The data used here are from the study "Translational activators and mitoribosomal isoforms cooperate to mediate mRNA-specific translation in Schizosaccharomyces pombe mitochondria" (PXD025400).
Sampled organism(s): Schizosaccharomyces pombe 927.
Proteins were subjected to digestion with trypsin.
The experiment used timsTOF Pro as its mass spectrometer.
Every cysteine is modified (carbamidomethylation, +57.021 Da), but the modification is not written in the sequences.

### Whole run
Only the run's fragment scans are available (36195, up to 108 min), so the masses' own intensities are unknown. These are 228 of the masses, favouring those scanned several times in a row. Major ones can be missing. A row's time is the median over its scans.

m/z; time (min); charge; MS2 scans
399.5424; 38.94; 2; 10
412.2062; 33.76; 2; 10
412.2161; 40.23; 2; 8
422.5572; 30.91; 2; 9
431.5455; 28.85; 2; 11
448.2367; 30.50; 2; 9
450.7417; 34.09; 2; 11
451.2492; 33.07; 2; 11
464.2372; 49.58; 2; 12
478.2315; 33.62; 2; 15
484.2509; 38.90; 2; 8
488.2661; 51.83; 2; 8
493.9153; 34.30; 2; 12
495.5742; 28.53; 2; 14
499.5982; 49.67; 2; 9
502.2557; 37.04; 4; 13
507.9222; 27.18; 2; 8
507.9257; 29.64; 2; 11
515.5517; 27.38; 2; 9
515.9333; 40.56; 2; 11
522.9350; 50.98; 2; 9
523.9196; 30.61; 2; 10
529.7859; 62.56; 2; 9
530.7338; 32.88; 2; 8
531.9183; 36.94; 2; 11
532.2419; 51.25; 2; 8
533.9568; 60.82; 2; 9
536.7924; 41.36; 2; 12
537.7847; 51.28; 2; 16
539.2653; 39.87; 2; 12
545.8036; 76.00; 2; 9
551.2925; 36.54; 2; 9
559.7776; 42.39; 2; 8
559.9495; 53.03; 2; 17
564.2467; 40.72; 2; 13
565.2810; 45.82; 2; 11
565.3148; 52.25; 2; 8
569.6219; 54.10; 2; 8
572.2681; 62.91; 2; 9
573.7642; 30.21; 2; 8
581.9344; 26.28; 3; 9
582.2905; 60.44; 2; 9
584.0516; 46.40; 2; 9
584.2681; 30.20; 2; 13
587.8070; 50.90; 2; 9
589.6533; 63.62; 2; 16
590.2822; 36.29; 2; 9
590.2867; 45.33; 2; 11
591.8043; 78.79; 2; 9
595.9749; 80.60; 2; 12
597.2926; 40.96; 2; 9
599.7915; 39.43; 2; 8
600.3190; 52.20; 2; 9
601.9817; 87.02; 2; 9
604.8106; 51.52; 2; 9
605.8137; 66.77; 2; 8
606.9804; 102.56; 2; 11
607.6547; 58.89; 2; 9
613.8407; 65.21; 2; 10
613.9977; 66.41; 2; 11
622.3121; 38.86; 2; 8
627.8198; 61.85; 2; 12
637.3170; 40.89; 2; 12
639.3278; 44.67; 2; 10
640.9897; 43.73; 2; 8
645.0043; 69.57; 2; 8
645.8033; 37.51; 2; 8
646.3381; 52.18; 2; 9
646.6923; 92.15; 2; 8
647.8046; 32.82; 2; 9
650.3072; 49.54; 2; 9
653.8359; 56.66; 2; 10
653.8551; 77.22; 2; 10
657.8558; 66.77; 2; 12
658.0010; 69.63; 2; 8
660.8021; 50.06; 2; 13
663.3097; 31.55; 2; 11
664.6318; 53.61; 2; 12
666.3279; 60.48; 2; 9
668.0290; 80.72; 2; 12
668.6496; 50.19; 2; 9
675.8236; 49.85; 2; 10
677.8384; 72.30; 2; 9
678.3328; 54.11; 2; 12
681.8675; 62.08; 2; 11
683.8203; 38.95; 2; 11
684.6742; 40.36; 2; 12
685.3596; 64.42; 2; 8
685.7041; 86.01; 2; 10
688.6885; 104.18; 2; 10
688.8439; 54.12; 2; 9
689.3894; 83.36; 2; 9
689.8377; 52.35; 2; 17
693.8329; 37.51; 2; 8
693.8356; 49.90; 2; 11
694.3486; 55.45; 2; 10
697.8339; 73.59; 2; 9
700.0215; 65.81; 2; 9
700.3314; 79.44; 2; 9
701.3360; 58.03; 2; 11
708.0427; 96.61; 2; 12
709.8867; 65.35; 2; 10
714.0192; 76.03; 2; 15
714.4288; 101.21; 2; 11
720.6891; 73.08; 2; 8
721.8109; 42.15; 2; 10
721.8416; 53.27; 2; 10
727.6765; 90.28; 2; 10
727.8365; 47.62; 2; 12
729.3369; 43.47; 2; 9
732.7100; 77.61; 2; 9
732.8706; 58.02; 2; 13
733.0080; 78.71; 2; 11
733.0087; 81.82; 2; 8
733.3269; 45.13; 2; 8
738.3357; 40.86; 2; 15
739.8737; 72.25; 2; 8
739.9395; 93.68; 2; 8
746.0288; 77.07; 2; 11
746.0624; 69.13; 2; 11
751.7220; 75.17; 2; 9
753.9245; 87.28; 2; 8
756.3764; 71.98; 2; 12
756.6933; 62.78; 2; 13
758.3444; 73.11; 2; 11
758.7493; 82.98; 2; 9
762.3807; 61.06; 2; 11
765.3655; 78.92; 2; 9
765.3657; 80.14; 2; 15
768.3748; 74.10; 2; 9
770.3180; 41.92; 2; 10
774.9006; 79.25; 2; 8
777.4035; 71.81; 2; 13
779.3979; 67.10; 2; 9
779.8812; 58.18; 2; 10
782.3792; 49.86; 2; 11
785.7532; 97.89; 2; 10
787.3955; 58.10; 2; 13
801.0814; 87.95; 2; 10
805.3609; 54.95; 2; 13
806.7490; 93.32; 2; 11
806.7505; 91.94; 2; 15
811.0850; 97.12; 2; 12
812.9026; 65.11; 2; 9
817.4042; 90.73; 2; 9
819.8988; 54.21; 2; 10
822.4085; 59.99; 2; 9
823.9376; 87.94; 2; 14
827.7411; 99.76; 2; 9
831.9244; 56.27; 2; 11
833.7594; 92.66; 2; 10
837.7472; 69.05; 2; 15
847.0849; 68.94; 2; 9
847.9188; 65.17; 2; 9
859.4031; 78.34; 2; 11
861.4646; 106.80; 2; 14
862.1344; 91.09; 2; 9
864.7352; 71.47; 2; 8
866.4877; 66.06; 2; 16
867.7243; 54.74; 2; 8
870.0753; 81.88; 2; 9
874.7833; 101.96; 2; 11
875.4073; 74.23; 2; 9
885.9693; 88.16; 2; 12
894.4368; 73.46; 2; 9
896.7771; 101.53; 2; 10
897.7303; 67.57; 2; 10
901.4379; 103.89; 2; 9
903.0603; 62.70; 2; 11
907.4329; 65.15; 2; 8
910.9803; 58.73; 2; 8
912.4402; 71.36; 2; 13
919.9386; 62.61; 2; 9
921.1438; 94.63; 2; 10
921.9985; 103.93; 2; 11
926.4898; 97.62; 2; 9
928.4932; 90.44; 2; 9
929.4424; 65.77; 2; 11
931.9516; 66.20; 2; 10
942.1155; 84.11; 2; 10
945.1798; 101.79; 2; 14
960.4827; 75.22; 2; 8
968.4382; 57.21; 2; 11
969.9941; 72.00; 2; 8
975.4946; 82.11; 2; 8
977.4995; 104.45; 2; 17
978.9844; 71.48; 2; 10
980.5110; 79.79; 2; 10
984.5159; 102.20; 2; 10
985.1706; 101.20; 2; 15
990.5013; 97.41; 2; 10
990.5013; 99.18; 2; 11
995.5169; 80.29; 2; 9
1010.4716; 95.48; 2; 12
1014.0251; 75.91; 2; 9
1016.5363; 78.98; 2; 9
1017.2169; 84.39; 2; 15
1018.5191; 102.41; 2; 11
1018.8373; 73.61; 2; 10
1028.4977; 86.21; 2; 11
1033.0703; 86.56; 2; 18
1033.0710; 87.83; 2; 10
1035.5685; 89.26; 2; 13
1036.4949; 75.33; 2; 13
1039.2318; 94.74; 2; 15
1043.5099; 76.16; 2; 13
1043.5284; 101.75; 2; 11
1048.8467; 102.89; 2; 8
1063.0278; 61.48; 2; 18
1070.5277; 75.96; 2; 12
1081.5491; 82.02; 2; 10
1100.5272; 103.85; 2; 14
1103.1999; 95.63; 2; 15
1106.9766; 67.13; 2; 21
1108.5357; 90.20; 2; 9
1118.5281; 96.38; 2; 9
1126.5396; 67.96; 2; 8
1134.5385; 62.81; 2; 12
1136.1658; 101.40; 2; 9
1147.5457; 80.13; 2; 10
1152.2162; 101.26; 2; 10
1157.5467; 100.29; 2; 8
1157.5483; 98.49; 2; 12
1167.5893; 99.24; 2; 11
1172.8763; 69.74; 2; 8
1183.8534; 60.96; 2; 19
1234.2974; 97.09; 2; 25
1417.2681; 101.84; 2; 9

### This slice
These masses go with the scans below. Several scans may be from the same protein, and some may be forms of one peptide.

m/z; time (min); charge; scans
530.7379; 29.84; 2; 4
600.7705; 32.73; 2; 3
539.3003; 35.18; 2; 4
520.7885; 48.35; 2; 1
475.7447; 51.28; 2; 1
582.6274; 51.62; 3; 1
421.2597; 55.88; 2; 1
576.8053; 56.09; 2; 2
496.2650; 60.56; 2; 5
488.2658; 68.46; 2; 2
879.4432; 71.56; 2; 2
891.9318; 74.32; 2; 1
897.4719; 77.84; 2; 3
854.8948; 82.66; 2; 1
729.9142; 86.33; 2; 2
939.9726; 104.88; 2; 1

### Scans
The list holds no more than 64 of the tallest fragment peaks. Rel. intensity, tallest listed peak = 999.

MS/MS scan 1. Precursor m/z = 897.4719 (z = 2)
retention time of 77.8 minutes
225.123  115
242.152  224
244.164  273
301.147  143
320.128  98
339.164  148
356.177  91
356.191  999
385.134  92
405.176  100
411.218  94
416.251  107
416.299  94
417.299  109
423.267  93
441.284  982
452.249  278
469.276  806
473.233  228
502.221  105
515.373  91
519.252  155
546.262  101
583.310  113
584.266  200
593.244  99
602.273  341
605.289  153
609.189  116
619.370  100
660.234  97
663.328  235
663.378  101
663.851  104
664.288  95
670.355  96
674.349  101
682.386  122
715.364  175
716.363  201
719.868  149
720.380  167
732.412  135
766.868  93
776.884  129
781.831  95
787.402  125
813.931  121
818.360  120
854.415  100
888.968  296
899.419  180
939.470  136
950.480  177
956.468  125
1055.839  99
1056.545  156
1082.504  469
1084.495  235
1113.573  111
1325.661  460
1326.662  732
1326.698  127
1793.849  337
Peak assignments:
| m/z | ion |
|---|---|
| 225.123 | b2-NH3 |
| 242.152 | b2 |
| 244.164 | y2 |
| 339.164 | b3-NH3 |
| 356.191 | b3 |
| 385.134 | int PDGD |
| 452.249 | b4-NH3 |
| 469.276 | b4 |
| 473.233 | y4 |
| 584.266 | y5-H2O |
| 602.273 | y5 |
| 663.328 | y12²⁺ |
| 715.364 | y6 |
| 719.868 | y13²⁺ |
| 776.884 | y14²⁺ |
| 888.968 | p-NH3²⁺ |
| 1056.545 | y9 |
| 1113.573 | y10 |
| 1325.661 | y12 |
| 1326.662 | y12 iso1 |
Peptide: LQNLPDGDLLLENDPK [99%]
Source protein: Uncharacterized mitochondrial carrier C12D12.05c (SPBC12D12.05c, O94502)

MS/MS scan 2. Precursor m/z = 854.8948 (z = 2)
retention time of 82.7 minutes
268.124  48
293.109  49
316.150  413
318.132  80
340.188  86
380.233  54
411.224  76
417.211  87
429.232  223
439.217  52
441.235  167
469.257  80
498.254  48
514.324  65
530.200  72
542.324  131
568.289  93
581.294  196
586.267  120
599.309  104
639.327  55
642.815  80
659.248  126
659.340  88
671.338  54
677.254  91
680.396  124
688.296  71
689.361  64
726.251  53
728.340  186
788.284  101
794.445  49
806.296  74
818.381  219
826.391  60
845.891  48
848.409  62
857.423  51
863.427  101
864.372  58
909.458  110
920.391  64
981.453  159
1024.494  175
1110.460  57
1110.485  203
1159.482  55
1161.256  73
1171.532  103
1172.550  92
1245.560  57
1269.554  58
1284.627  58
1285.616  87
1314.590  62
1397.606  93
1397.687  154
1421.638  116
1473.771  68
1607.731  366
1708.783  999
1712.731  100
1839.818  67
Peak assignments:
| m/z | ion |
|---|---|
| 340.188 | int PLE |
| 441.235 | b4 |
| 469.257 | y3 |
| 498.254 | int PLESA |
| 581.294 | b6-H2O |
| 599.309 | b6 |
| 728.340 | b7 |
| 818.381 | y6 |
| 845.891 | p-H2O²⁺ |
| 981.453 | y7 |
| 1110.485 | y8 |
| 1397.606 | y11 |
| 1607.731 | y13 |
| 1708.783 | p |
Peptide: TPLESAEYGYEFFR [99%]
Source protein: Lanosterol synthase erg7 (erg7, Q10231)

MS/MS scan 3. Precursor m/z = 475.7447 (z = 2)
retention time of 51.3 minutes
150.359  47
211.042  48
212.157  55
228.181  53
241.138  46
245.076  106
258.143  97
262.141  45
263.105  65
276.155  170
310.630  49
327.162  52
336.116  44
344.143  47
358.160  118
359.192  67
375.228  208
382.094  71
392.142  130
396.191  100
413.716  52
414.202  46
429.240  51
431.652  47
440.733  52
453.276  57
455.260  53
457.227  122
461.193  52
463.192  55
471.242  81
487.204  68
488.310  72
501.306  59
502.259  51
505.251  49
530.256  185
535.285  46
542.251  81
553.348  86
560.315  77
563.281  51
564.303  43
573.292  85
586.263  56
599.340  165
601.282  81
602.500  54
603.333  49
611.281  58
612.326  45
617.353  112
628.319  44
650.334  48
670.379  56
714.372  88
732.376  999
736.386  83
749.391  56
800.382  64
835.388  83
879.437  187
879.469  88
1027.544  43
Peak assignments:
| m/z | ion |
|---|---|
| 258.143 | y2-H2O |
| 276.155 | y2 |
| 358.160 | int DEI |
| 375.228 | y3 |
| 457.227 | int DEIV |
| 471.242 | int EIVE |
| 488.310 | y4 |
| 599.340 | y5-H2O |
| 617.353 | y5 |
| 714.372 | y6-H2O |
| 732.376 | y6 |
| 879.437 | y7 |
Peptide: AFDEIVEK [99%]
Source protein: Uncharacterized protein slp1 (SPBC3E7.09, O59729)

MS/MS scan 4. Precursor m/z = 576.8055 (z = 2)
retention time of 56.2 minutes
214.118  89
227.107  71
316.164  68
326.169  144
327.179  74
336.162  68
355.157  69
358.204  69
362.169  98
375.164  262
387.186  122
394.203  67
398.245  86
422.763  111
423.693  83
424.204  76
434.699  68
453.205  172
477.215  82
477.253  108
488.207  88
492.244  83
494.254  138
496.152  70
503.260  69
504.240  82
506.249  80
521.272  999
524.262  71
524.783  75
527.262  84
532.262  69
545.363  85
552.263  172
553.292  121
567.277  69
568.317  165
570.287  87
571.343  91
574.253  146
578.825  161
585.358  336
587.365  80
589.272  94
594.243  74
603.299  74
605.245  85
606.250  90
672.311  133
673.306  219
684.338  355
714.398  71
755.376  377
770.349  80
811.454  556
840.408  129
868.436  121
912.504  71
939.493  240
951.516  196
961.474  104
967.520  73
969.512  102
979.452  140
Peak assignments:
| m/z | ion |
|---|---|
| 214.118 | b2 |
| 398.245 | b4 |
| 503.260 | y4-H2O |
| 504.240 | y4-NH3 |
| 521.272 | y4 |
| 684.338 | y5 |
| 755.376 | y6 |
| 939.493 | y8 |
Peptide: NVAIAYPNYK [90%]
Source protein: Lanosterol synthase erg7 (erg7, Q10231)

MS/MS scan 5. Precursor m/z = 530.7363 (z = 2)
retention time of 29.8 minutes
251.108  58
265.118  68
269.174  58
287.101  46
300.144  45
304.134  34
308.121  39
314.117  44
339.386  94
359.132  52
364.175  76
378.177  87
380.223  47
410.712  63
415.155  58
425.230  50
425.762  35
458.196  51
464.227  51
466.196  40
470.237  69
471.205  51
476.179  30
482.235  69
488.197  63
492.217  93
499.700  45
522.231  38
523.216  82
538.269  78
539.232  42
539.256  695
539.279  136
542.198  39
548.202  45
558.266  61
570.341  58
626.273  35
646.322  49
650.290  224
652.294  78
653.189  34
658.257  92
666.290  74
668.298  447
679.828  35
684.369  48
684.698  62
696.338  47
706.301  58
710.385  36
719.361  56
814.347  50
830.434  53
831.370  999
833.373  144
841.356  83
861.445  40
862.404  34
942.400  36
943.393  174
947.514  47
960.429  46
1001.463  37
Peak assignments:
| m/z | ion |
|---|---|
| 308.121 | int SGY |
| 378.177 | y3-NH3 |
| 464.227 | y4-H2O |
| 471.205 | y8-H2O²⁺ |
| 482.235 | y4 |
| 522.231 | p-NH3²⁺ |
| 539.256 | y5 |
| 650.290 | y6-H2O |
| 668.298 | y6 |
| 814.347 | y7-NH3 |
| 831.370 | y7 |
| 942.400 | y8-NH3 |
Peptide: TQYEGSGYR [99%]
Source protein: Lanosterol synthase erg7 (erg7, Q10231)

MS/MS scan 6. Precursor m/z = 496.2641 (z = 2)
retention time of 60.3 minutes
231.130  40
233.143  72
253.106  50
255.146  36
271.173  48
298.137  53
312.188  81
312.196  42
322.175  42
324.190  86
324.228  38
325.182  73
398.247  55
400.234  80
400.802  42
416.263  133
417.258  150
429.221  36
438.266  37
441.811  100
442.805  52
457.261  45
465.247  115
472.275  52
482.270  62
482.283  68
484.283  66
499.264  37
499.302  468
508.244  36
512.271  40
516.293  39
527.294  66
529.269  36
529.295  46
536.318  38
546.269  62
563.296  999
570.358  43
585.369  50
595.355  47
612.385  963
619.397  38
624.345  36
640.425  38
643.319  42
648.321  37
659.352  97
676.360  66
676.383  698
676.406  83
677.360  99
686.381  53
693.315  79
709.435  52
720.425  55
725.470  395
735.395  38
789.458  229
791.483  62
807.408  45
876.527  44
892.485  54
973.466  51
Peak assignments:
| m/z | ion |
|---|---|
| 271.173 | y2-NH3 |
| 298.137 | b3-H2O |
| 416.263 | y3 |
| 499.302 | y4-CH4SO |
| 512.271 | b5-CH4SO |
| 546.269 | y4-NH3 |
| 563.296 | y4 |
| 612.385 | y5-CH4SO |
| 659.352 | y5-NH3 |
| 676.383 | y5 |
| 725.470 | y6-CH4SO |
| 789.458 | y6 |
Peptide: DSLIM[Oxidation]QLR [99%]
Source protein: Lanosterol synthase erg7 (erg7, Q10231)

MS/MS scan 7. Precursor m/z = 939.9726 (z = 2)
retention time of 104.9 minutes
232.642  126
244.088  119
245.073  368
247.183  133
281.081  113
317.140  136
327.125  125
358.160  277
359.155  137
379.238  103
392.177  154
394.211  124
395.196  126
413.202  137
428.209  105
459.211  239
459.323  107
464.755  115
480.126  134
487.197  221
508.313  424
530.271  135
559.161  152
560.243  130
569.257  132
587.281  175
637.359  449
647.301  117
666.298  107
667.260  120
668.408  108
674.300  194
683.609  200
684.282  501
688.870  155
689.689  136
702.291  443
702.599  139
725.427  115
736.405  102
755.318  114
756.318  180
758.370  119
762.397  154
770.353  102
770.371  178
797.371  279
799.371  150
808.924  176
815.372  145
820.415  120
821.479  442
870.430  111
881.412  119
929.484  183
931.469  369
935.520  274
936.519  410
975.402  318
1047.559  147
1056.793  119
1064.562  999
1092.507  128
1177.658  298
Peak assignments:
| m/z | ion |
|---|---|
| 245.073 | b2 |
| 358.160 | b3 |
| 459.211 | a4 |
| 487.197 | b4 |
| 508.313 | y4 |
| 637.359 | y5 |
| 674.300 | a6 |
| 684.282 | b6-H2O |
| 702.291 | b6 |
| 797.371 | b7-H2O |
| 808.924 | y14-H2O²⁺ |
| 815.372 | b7 |
| 821.479 | y7 |
| 931.469 | p-NH3²⁺ |
| 935.520 | y8 |
| 1064.562 | y9 |
| 1177.658 | y10 |
Peptide: DEIENTIENALEYVVK [99%]
Source protein: Lanosterol synthase erg7 (erg7, Q10231)

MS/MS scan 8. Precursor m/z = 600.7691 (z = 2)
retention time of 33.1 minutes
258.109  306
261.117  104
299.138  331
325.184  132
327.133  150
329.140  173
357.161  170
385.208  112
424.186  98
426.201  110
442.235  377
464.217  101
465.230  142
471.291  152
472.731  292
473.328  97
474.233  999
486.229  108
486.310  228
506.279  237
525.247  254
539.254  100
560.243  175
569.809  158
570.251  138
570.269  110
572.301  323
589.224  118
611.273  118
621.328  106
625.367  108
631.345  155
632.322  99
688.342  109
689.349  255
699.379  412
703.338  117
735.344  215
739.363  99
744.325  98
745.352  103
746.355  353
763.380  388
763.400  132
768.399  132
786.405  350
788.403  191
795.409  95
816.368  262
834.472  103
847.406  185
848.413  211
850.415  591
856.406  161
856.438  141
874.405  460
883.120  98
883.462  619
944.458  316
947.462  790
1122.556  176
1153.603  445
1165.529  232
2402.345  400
Peak assignments:
| m/z | ion |
|---|---|
| 299.138 | a2 |
| 327.133 | b2 |
| 471.291 | y4 |
| 745.352 | y6 |
| 856.406 | y7-H2O |
| 874.405 | y7 |
Peptide: YYENCPVQK [90%]
Source protein: Lanosterol synthase erg7 (erg7, Q10231)

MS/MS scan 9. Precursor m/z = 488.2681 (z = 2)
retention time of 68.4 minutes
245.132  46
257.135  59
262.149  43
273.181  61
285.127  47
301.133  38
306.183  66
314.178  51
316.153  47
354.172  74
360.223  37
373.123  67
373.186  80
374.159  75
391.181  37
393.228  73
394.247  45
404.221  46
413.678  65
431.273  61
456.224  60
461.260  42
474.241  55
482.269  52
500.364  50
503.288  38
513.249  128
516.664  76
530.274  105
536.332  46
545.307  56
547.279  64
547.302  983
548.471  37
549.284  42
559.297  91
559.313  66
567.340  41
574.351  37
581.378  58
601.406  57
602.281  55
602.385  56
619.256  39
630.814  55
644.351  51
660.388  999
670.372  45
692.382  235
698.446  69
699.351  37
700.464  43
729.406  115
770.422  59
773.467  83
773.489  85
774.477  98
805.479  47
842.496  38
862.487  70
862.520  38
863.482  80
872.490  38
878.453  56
Against scan 6, this peptide measures about 15.99 Da lighter. Shifted by that mass: that scan's y4 to 547.302, y5 to 660.388, y6 to 773.467.
Peak assignments:
| m/z | ion |
|---|---|
| 316.153 | b3 |
| 530.274 | y4-NH3 |
| 547.302 | y4 |
| 660.388 | y5 |
| 773.467 | y6 |
| 842.496 | y7-H2O |
Peptide: DSLIMQLR [90%]
Source protein: Lanosterol synthase erg7 (erg7, Q10231)

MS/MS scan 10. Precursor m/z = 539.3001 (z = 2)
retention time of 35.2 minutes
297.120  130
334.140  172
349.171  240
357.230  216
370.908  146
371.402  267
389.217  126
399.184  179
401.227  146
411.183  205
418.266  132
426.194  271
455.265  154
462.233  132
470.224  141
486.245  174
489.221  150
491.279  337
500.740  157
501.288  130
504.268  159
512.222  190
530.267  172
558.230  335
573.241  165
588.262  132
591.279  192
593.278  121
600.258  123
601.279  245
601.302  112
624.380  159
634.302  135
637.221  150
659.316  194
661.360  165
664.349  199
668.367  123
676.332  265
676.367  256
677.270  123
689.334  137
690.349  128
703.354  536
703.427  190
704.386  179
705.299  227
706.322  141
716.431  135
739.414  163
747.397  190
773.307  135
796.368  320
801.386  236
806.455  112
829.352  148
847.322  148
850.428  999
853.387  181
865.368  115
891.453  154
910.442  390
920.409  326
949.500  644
Peak assignments: no assignments
Peptide: no reliable match

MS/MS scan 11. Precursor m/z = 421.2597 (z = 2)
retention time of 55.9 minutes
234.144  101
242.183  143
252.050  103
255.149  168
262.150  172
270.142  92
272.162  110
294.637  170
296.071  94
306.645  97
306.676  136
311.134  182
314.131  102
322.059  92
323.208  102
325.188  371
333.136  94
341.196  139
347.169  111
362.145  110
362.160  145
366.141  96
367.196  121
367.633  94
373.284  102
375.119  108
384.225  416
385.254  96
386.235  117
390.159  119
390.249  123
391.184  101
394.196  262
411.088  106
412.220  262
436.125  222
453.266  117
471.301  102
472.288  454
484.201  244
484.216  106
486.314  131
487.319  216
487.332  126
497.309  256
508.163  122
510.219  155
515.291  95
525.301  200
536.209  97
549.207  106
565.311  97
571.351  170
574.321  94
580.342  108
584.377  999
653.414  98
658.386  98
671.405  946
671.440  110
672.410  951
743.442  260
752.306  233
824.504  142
Peak assignments:
| m/z | ion |
|---|---|
| 373.284 | y3 |
| 487.319 | y4 |
| 584.377 | y5 |
| 671.405 | y6 |
Peptide: GLSPNLLK [75%]
Source protein: Uncharacterized mitochondrial carrier C12D12.05c (SPBC12D12.05c, O94502), if the peptide is right

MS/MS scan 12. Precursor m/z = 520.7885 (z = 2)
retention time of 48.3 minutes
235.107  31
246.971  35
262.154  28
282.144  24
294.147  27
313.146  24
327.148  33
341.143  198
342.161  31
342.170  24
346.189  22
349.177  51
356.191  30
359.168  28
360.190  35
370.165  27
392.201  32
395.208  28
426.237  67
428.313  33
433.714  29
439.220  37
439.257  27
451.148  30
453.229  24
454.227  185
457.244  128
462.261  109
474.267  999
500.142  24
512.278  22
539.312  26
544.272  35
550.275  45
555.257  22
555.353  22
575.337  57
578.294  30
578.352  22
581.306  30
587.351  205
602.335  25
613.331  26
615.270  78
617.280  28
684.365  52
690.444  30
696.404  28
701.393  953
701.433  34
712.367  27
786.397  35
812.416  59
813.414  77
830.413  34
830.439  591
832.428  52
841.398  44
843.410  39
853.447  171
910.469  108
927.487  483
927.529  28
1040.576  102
Peak assignments:
| m/z | ion |
|---|---|
| 341.143 | int PEN |
| 360.190 | y3-NH3 |
| 426.237 | a4 |
| 454.227 | b4 |
| 457.244 | y4-NH3 |
| 474.267 | y4 |
| 512.278 | p-NH3²⁺ |
| 587.351 | y5 |
| 684.365 | y6-NH3 |
| 701.393 | y6 |
| 813.414 | y7-NH3 |
| 830.439 | y7 |
| 910.469 | y8-NH3 |
| 927.487 | y8 |
| 1040.576 | p |
Peptide: LPENLPTTR [99%]
Source protein: Uncharacterized protein slp1 (SPBC3E7.09, O59729)

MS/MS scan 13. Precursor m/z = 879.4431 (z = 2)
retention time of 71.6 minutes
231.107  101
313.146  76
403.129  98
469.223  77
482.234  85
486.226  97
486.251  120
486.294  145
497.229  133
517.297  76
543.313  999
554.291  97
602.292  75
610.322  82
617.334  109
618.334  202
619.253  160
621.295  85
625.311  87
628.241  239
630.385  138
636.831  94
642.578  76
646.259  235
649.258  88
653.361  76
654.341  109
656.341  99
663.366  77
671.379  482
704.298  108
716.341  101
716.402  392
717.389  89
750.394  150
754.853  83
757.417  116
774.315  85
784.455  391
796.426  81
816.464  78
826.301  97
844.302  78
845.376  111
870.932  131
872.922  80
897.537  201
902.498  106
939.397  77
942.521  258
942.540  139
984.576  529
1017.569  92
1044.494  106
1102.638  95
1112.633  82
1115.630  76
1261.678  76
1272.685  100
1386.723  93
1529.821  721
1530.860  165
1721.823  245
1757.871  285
Peak assignments:
| m/z | ion |
|---|---|
| 486.226 | b4 |
| 486.294 | y4 |
| 543.313 | y5 |
| 628.241 | b5-H2O |
| 636.831 | y11²⁺ |
| 646.259 | b5 |
| 653.361 | y6-H2O |
| 654.341 | y6-NH3 |
| 671.379 | y6 |
| 750.394 | y13²⁺ |
| 774.315 | b6 |
| 784.455 | y7 |
| 844.302 | b7-NH3 |
| 870.932 | p-NH3²⁺ |
| 897.537 | y8 |
| 984.576 | y9 |
| 1112.633 | y10 |
| 1272.685 | y11 |
| 1386.723 | y12 |
| 1757.871 | p |
Peptide: EEINCQSLLQGPELK [99%]
Source protein: Uncharacterized mitochondrial carrier C12D12.05c (SPBC12D12.05c, O94502)

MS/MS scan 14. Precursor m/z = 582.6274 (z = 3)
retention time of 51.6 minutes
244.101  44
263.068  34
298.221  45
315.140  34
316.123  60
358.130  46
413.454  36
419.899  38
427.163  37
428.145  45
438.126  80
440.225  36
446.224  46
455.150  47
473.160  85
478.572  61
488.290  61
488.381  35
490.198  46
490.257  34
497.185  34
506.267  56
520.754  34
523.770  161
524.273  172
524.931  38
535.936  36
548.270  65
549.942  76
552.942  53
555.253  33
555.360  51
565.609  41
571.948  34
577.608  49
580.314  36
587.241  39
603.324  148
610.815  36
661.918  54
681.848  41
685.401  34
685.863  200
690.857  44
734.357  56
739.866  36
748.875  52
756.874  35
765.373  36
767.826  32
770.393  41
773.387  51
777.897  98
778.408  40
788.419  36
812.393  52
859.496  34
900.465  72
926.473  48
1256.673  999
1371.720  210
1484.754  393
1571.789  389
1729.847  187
Peak assignments:
| m/z | ion |
|---|---|
| 316.123 | int SNN |
| 358.130 | b4-H2O |
| 473.160 | b5-NH3 |
| 506.267 | y4 |
| 523.770 | y9²⁺ |
| 524.273 | y9²⁺ iso1 |
| 580.314 | y10²⁺ |
| 587.241 | b6 |
| 603.324 | y5 |
| 685.863 | y12²⁺ |
| 900.465 | y8-NH3 |
| 1256.673 | y11 |
| 1484.754 | y13 |
| 1571.789 | y14 |
Peptide: SSSNNPIEASRPPFSR [99%]
Source protein: Uncharacterized protein slp1 (SPBC3E7.09, O59729)

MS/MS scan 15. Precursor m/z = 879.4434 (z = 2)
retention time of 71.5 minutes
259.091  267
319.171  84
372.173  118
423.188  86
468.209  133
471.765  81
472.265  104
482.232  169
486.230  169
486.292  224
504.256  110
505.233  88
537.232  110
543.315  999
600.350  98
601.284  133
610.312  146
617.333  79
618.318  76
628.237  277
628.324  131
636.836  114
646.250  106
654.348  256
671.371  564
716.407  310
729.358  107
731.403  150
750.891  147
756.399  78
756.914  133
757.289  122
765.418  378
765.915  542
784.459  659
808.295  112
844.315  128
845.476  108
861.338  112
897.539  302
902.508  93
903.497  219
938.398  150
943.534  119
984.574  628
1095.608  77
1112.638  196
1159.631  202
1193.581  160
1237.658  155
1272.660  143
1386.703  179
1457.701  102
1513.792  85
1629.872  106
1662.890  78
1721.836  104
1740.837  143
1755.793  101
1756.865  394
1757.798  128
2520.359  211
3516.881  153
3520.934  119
The same precursor as scan 13 and at about the same time. Recurring here: scan 13's y6, y7, y8, y9, y10, y11, y11²⁺ and y12.
Peak assignments:
| m/z | ion |
|---|---|
| 259.091 | b2 |
| 372.173 | b3 |
| 468.209 | b4-H2O |
| 486.292 | y4 |
| 543.315 | y5 |
| 628.237 | b5-H2O |
| 628.324 | y11-NH3²⁺ |
| 636.836 | y11²⁺ |
| 646.250 | b5 |
| 654.348 | y6-NH3 |
| 671.371 | y6 |
| 757.289 | b6-NH3 |
| 784.459 | y7 |
| 844.315 | b7-NH3 |
| 861.338 | b7 |
| 897.539 | y8 |
| 984.574 | y9 |
| 1095.608 | y10-NH3 |
| 1112.638 | y10 |
| 1272.660 | y11 |
| 1386.703 | y12 |
Peptide: EEINCQSLLQGPELK [99%]
Source protein: Uncharacterized mitochondrial carrier C12D12.05c (SPBC12D12.05c, O94502)

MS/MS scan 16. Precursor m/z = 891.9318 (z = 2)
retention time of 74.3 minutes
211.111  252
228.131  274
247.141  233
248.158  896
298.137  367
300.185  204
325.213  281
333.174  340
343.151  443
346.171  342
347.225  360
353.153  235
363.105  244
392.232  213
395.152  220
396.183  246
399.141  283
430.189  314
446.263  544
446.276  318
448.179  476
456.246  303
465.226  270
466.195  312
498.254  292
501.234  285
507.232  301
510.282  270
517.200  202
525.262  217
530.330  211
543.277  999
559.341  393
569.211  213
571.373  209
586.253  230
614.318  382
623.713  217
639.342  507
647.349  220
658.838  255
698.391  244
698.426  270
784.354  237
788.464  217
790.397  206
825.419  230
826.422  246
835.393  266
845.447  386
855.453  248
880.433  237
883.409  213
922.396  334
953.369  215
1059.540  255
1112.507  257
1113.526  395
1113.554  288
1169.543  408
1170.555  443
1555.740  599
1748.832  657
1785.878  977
Peak assignments:
| m/z | ion |
|---|---|
| 211.111 | b2-NH3 |
| 228.131 | b2 |
| 248.158 | y2 |
| 347.225 | y3 |
| 456.246 | b4 |
| 510.282 | y4 |
| 525.262 | b5-H2O |
| 543.277 | b5 |
| 614.318 | b6 |
| 639.342 | y5 |
| 825.419 | y6 |
| 826.422 | y6 iso1 |
| 835.393 | y15²⁺ |
| 883.409 | p-NH3²⁺ |
| 1112.507 | y9 |
| 1169.543 | y10 |
| 1170.555 | y10 iso1 |
| 1555.740 | y14 |
Peptide: LNIDSAGGETWEYVTK [99%]
Source protein: Lanosterol synthase erg7 (erg7, Q10231)

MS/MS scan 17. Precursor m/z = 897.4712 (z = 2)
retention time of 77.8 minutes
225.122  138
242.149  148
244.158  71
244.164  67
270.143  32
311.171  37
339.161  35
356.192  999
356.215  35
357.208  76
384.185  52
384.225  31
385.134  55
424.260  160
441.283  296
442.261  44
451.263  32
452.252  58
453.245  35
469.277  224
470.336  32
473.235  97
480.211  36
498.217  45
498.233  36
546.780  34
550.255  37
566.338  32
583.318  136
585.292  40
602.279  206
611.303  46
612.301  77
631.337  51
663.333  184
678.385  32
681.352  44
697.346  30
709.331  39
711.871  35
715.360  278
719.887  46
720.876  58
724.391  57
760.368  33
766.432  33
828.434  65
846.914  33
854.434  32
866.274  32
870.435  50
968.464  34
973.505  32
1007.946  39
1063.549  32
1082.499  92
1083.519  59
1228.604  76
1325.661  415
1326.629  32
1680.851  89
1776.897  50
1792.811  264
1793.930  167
The same precursor as scan 1 and at about the same time. The peaks in common include scan 1's b3, b4, y2, y4, y5, y6, y12 and y12²⁺.
Peak assignments:
| m/z | ion |
|---|---|
| 225.122 | b2-NH3 |
| 242.149 | b2 |
| 244.164 | y2 |
| 339.161 | b3-NH3 |
| 356.192 | b3 |
| 356.215 | int LLE |
| 385.134 | int PDGD |
| 441.283 | a4 |
| 451.263 | b4-H2O |
| 452.252 | b4-NH3 |
| 453.245 | int QNLP |
| 469.277 | b4 |
| 473.235 | y4 |
| 498.217 | int PDGDL |
| 566.338 | b5 |
| 602.279 | y5 |
| 611.303 | int PDGDLL |
| 663.333 | y12²⁺ |
| 681.352 | b6 |
| 697.346 | y6-H2O |
| 715.360 | y6 |
| 719.887 | y13²⁺ |
| 828.434 | y7 |
| 1228.604 | y11 |
| 1325.661 | y12 |
| 1680.851 | y15 |
| 1793.930 | p |
Peptide: LQNLPDGDLLLENDPK [99%]
Source protein: Uncharacterized mitochondrial carrier C12D12.05c (SPBC12D12.05c, O94502)

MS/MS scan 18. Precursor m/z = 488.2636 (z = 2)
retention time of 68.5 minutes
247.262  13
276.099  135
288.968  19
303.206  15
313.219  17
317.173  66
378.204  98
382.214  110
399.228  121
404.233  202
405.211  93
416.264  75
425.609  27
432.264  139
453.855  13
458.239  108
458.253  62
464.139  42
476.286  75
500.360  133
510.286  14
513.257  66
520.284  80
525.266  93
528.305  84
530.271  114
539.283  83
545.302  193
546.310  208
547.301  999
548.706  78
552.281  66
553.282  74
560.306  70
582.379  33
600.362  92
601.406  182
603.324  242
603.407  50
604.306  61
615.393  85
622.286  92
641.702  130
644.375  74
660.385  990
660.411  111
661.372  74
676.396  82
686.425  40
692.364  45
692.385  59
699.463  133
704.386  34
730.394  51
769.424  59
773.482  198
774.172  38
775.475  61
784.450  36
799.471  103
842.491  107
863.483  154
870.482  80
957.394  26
The same precursor as scan 9 and at about the same time. Recurring here: that scan's y4, y5 and y6.
Peak assignments:
| m/z | ion |
|---|---|
| 399.228 | y3-NH3 |
| 416.264 | y3 |
| 530.271 | y4-NH3 |
| 547.301 | y4 |
| 660.385 | y5 |
| 773.482 | y6 |
| 842.491 | y7-H2O |
Peptide: DSLIMQLR [90%]
Source protein: Lanosterol synthase erg7 (erg7, Q10231)

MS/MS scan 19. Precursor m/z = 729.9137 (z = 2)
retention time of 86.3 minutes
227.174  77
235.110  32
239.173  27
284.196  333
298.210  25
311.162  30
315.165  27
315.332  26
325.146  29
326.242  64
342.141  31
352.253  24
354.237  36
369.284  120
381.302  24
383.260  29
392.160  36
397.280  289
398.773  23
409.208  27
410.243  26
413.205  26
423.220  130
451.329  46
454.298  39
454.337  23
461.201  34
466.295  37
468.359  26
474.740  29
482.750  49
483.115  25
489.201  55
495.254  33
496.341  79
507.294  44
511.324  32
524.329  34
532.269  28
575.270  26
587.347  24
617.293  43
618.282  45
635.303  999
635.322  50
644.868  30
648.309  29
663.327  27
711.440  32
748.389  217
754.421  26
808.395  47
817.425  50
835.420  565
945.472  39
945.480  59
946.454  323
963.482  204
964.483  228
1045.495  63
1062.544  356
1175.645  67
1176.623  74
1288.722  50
Peak assignments:
| m/z | ion |
|---|---|
| 227.174 | int LL |
| 284.196 | b3 |
| 315.165 | int VQS |
| 326.242 | int VLL |
| 369.284 | a4 |
| 397.280 | b4 |
| 409.208 | y7-H2O²⁺ |
| 413.205 | int SLPD |
| 423.220 | y3 |
| 489.201 | int PDFE |
| 496.341 | b5 |
| 617.293 | y5-H2O |
| 618.282 | y5-NH3 |
| 635.303 | y5 |
| 644.868 | y11²⁺ |
| 711.440 | b7 |
| 748.389 | y6 |
| 817.425 | y7-H2O |
| 835.420 | y7 |
| 945.472 | y8-H2O |
| 946.454 | y8-NH3 |
| 963.482 | y8 |
| 964.483 | y8 iso1 |
| 1062.544 | y9 |
| 1175.645 | y10 |
| 1288.722 | y11 |
Peptide: AVLLVQSLPDFEK [99%]
Source protein: Lanosterol synthase erg7 (erg7, Q10231)

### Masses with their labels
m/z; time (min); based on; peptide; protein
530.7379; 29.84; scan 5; TQYEGSGYR; erg7
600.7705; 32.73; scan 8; YYENCPVQK; erg7
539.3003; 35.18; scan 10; no label; -
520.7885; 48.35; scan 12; LPENLPTTR; SPBC3E7.09
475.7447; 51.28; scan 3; AFDEIVEK; SPBC3E7.09
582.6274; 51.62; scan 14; SSSNNPIEASRPPFSR; SPBC3E7.09
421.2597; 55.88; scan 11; GLSPNLLK (uncertain); SPBC12D12.05c, if the peptide is right
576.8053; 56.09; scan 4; NVAIAYPNYK; erg7
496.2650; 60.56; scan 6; DSLIM[Oxidation]QLR; erg7
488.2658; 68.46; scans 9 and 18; DSLIMQLR; erg7
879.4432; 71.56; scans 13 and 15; EEINCQSLLQGPELK; SPBC12D12.05c
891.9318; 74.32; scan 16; LNIDSAGGETWEYVTK; erg7
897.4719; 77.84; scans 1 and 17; LQNLPDGDLLLENDPK; SPBC12D12.05c
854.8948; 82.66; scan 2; TPLESAEYGYEFFR; erg7
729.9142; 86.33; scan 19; AVLLVQSLPDFEK; erg7
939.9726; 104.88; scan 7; DEIENTIENALEYVVK; erg7

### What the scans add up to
- Scans 1, 13, 15 and 17: 2 peptides of Uncharacterized mitochondrial carrier C12D12.05c (SPBC12D12.05c, O94502). These scans cover residues 41-55 and 110-125 of its 426 residues. Scan 11 may belong here too.
- Scans 2, 4, 5, 6, 7, 8, 9, 16, 18 and 19: 8 peptides of Lanosterol synthase erg7 (erg7, Q10231). These scans cover residues 24-39, 69-82, 250-257, 423-431, 459-471, 549-564, 597-605 and 691-700 of its 721 residues.
- Scans 3, 12 and 14: 3 peptides of Uncharacterized protein slp1 (SPBC3E7.09, O59729). These scans cover residues 474-481 and 577-601 of its 659 residues.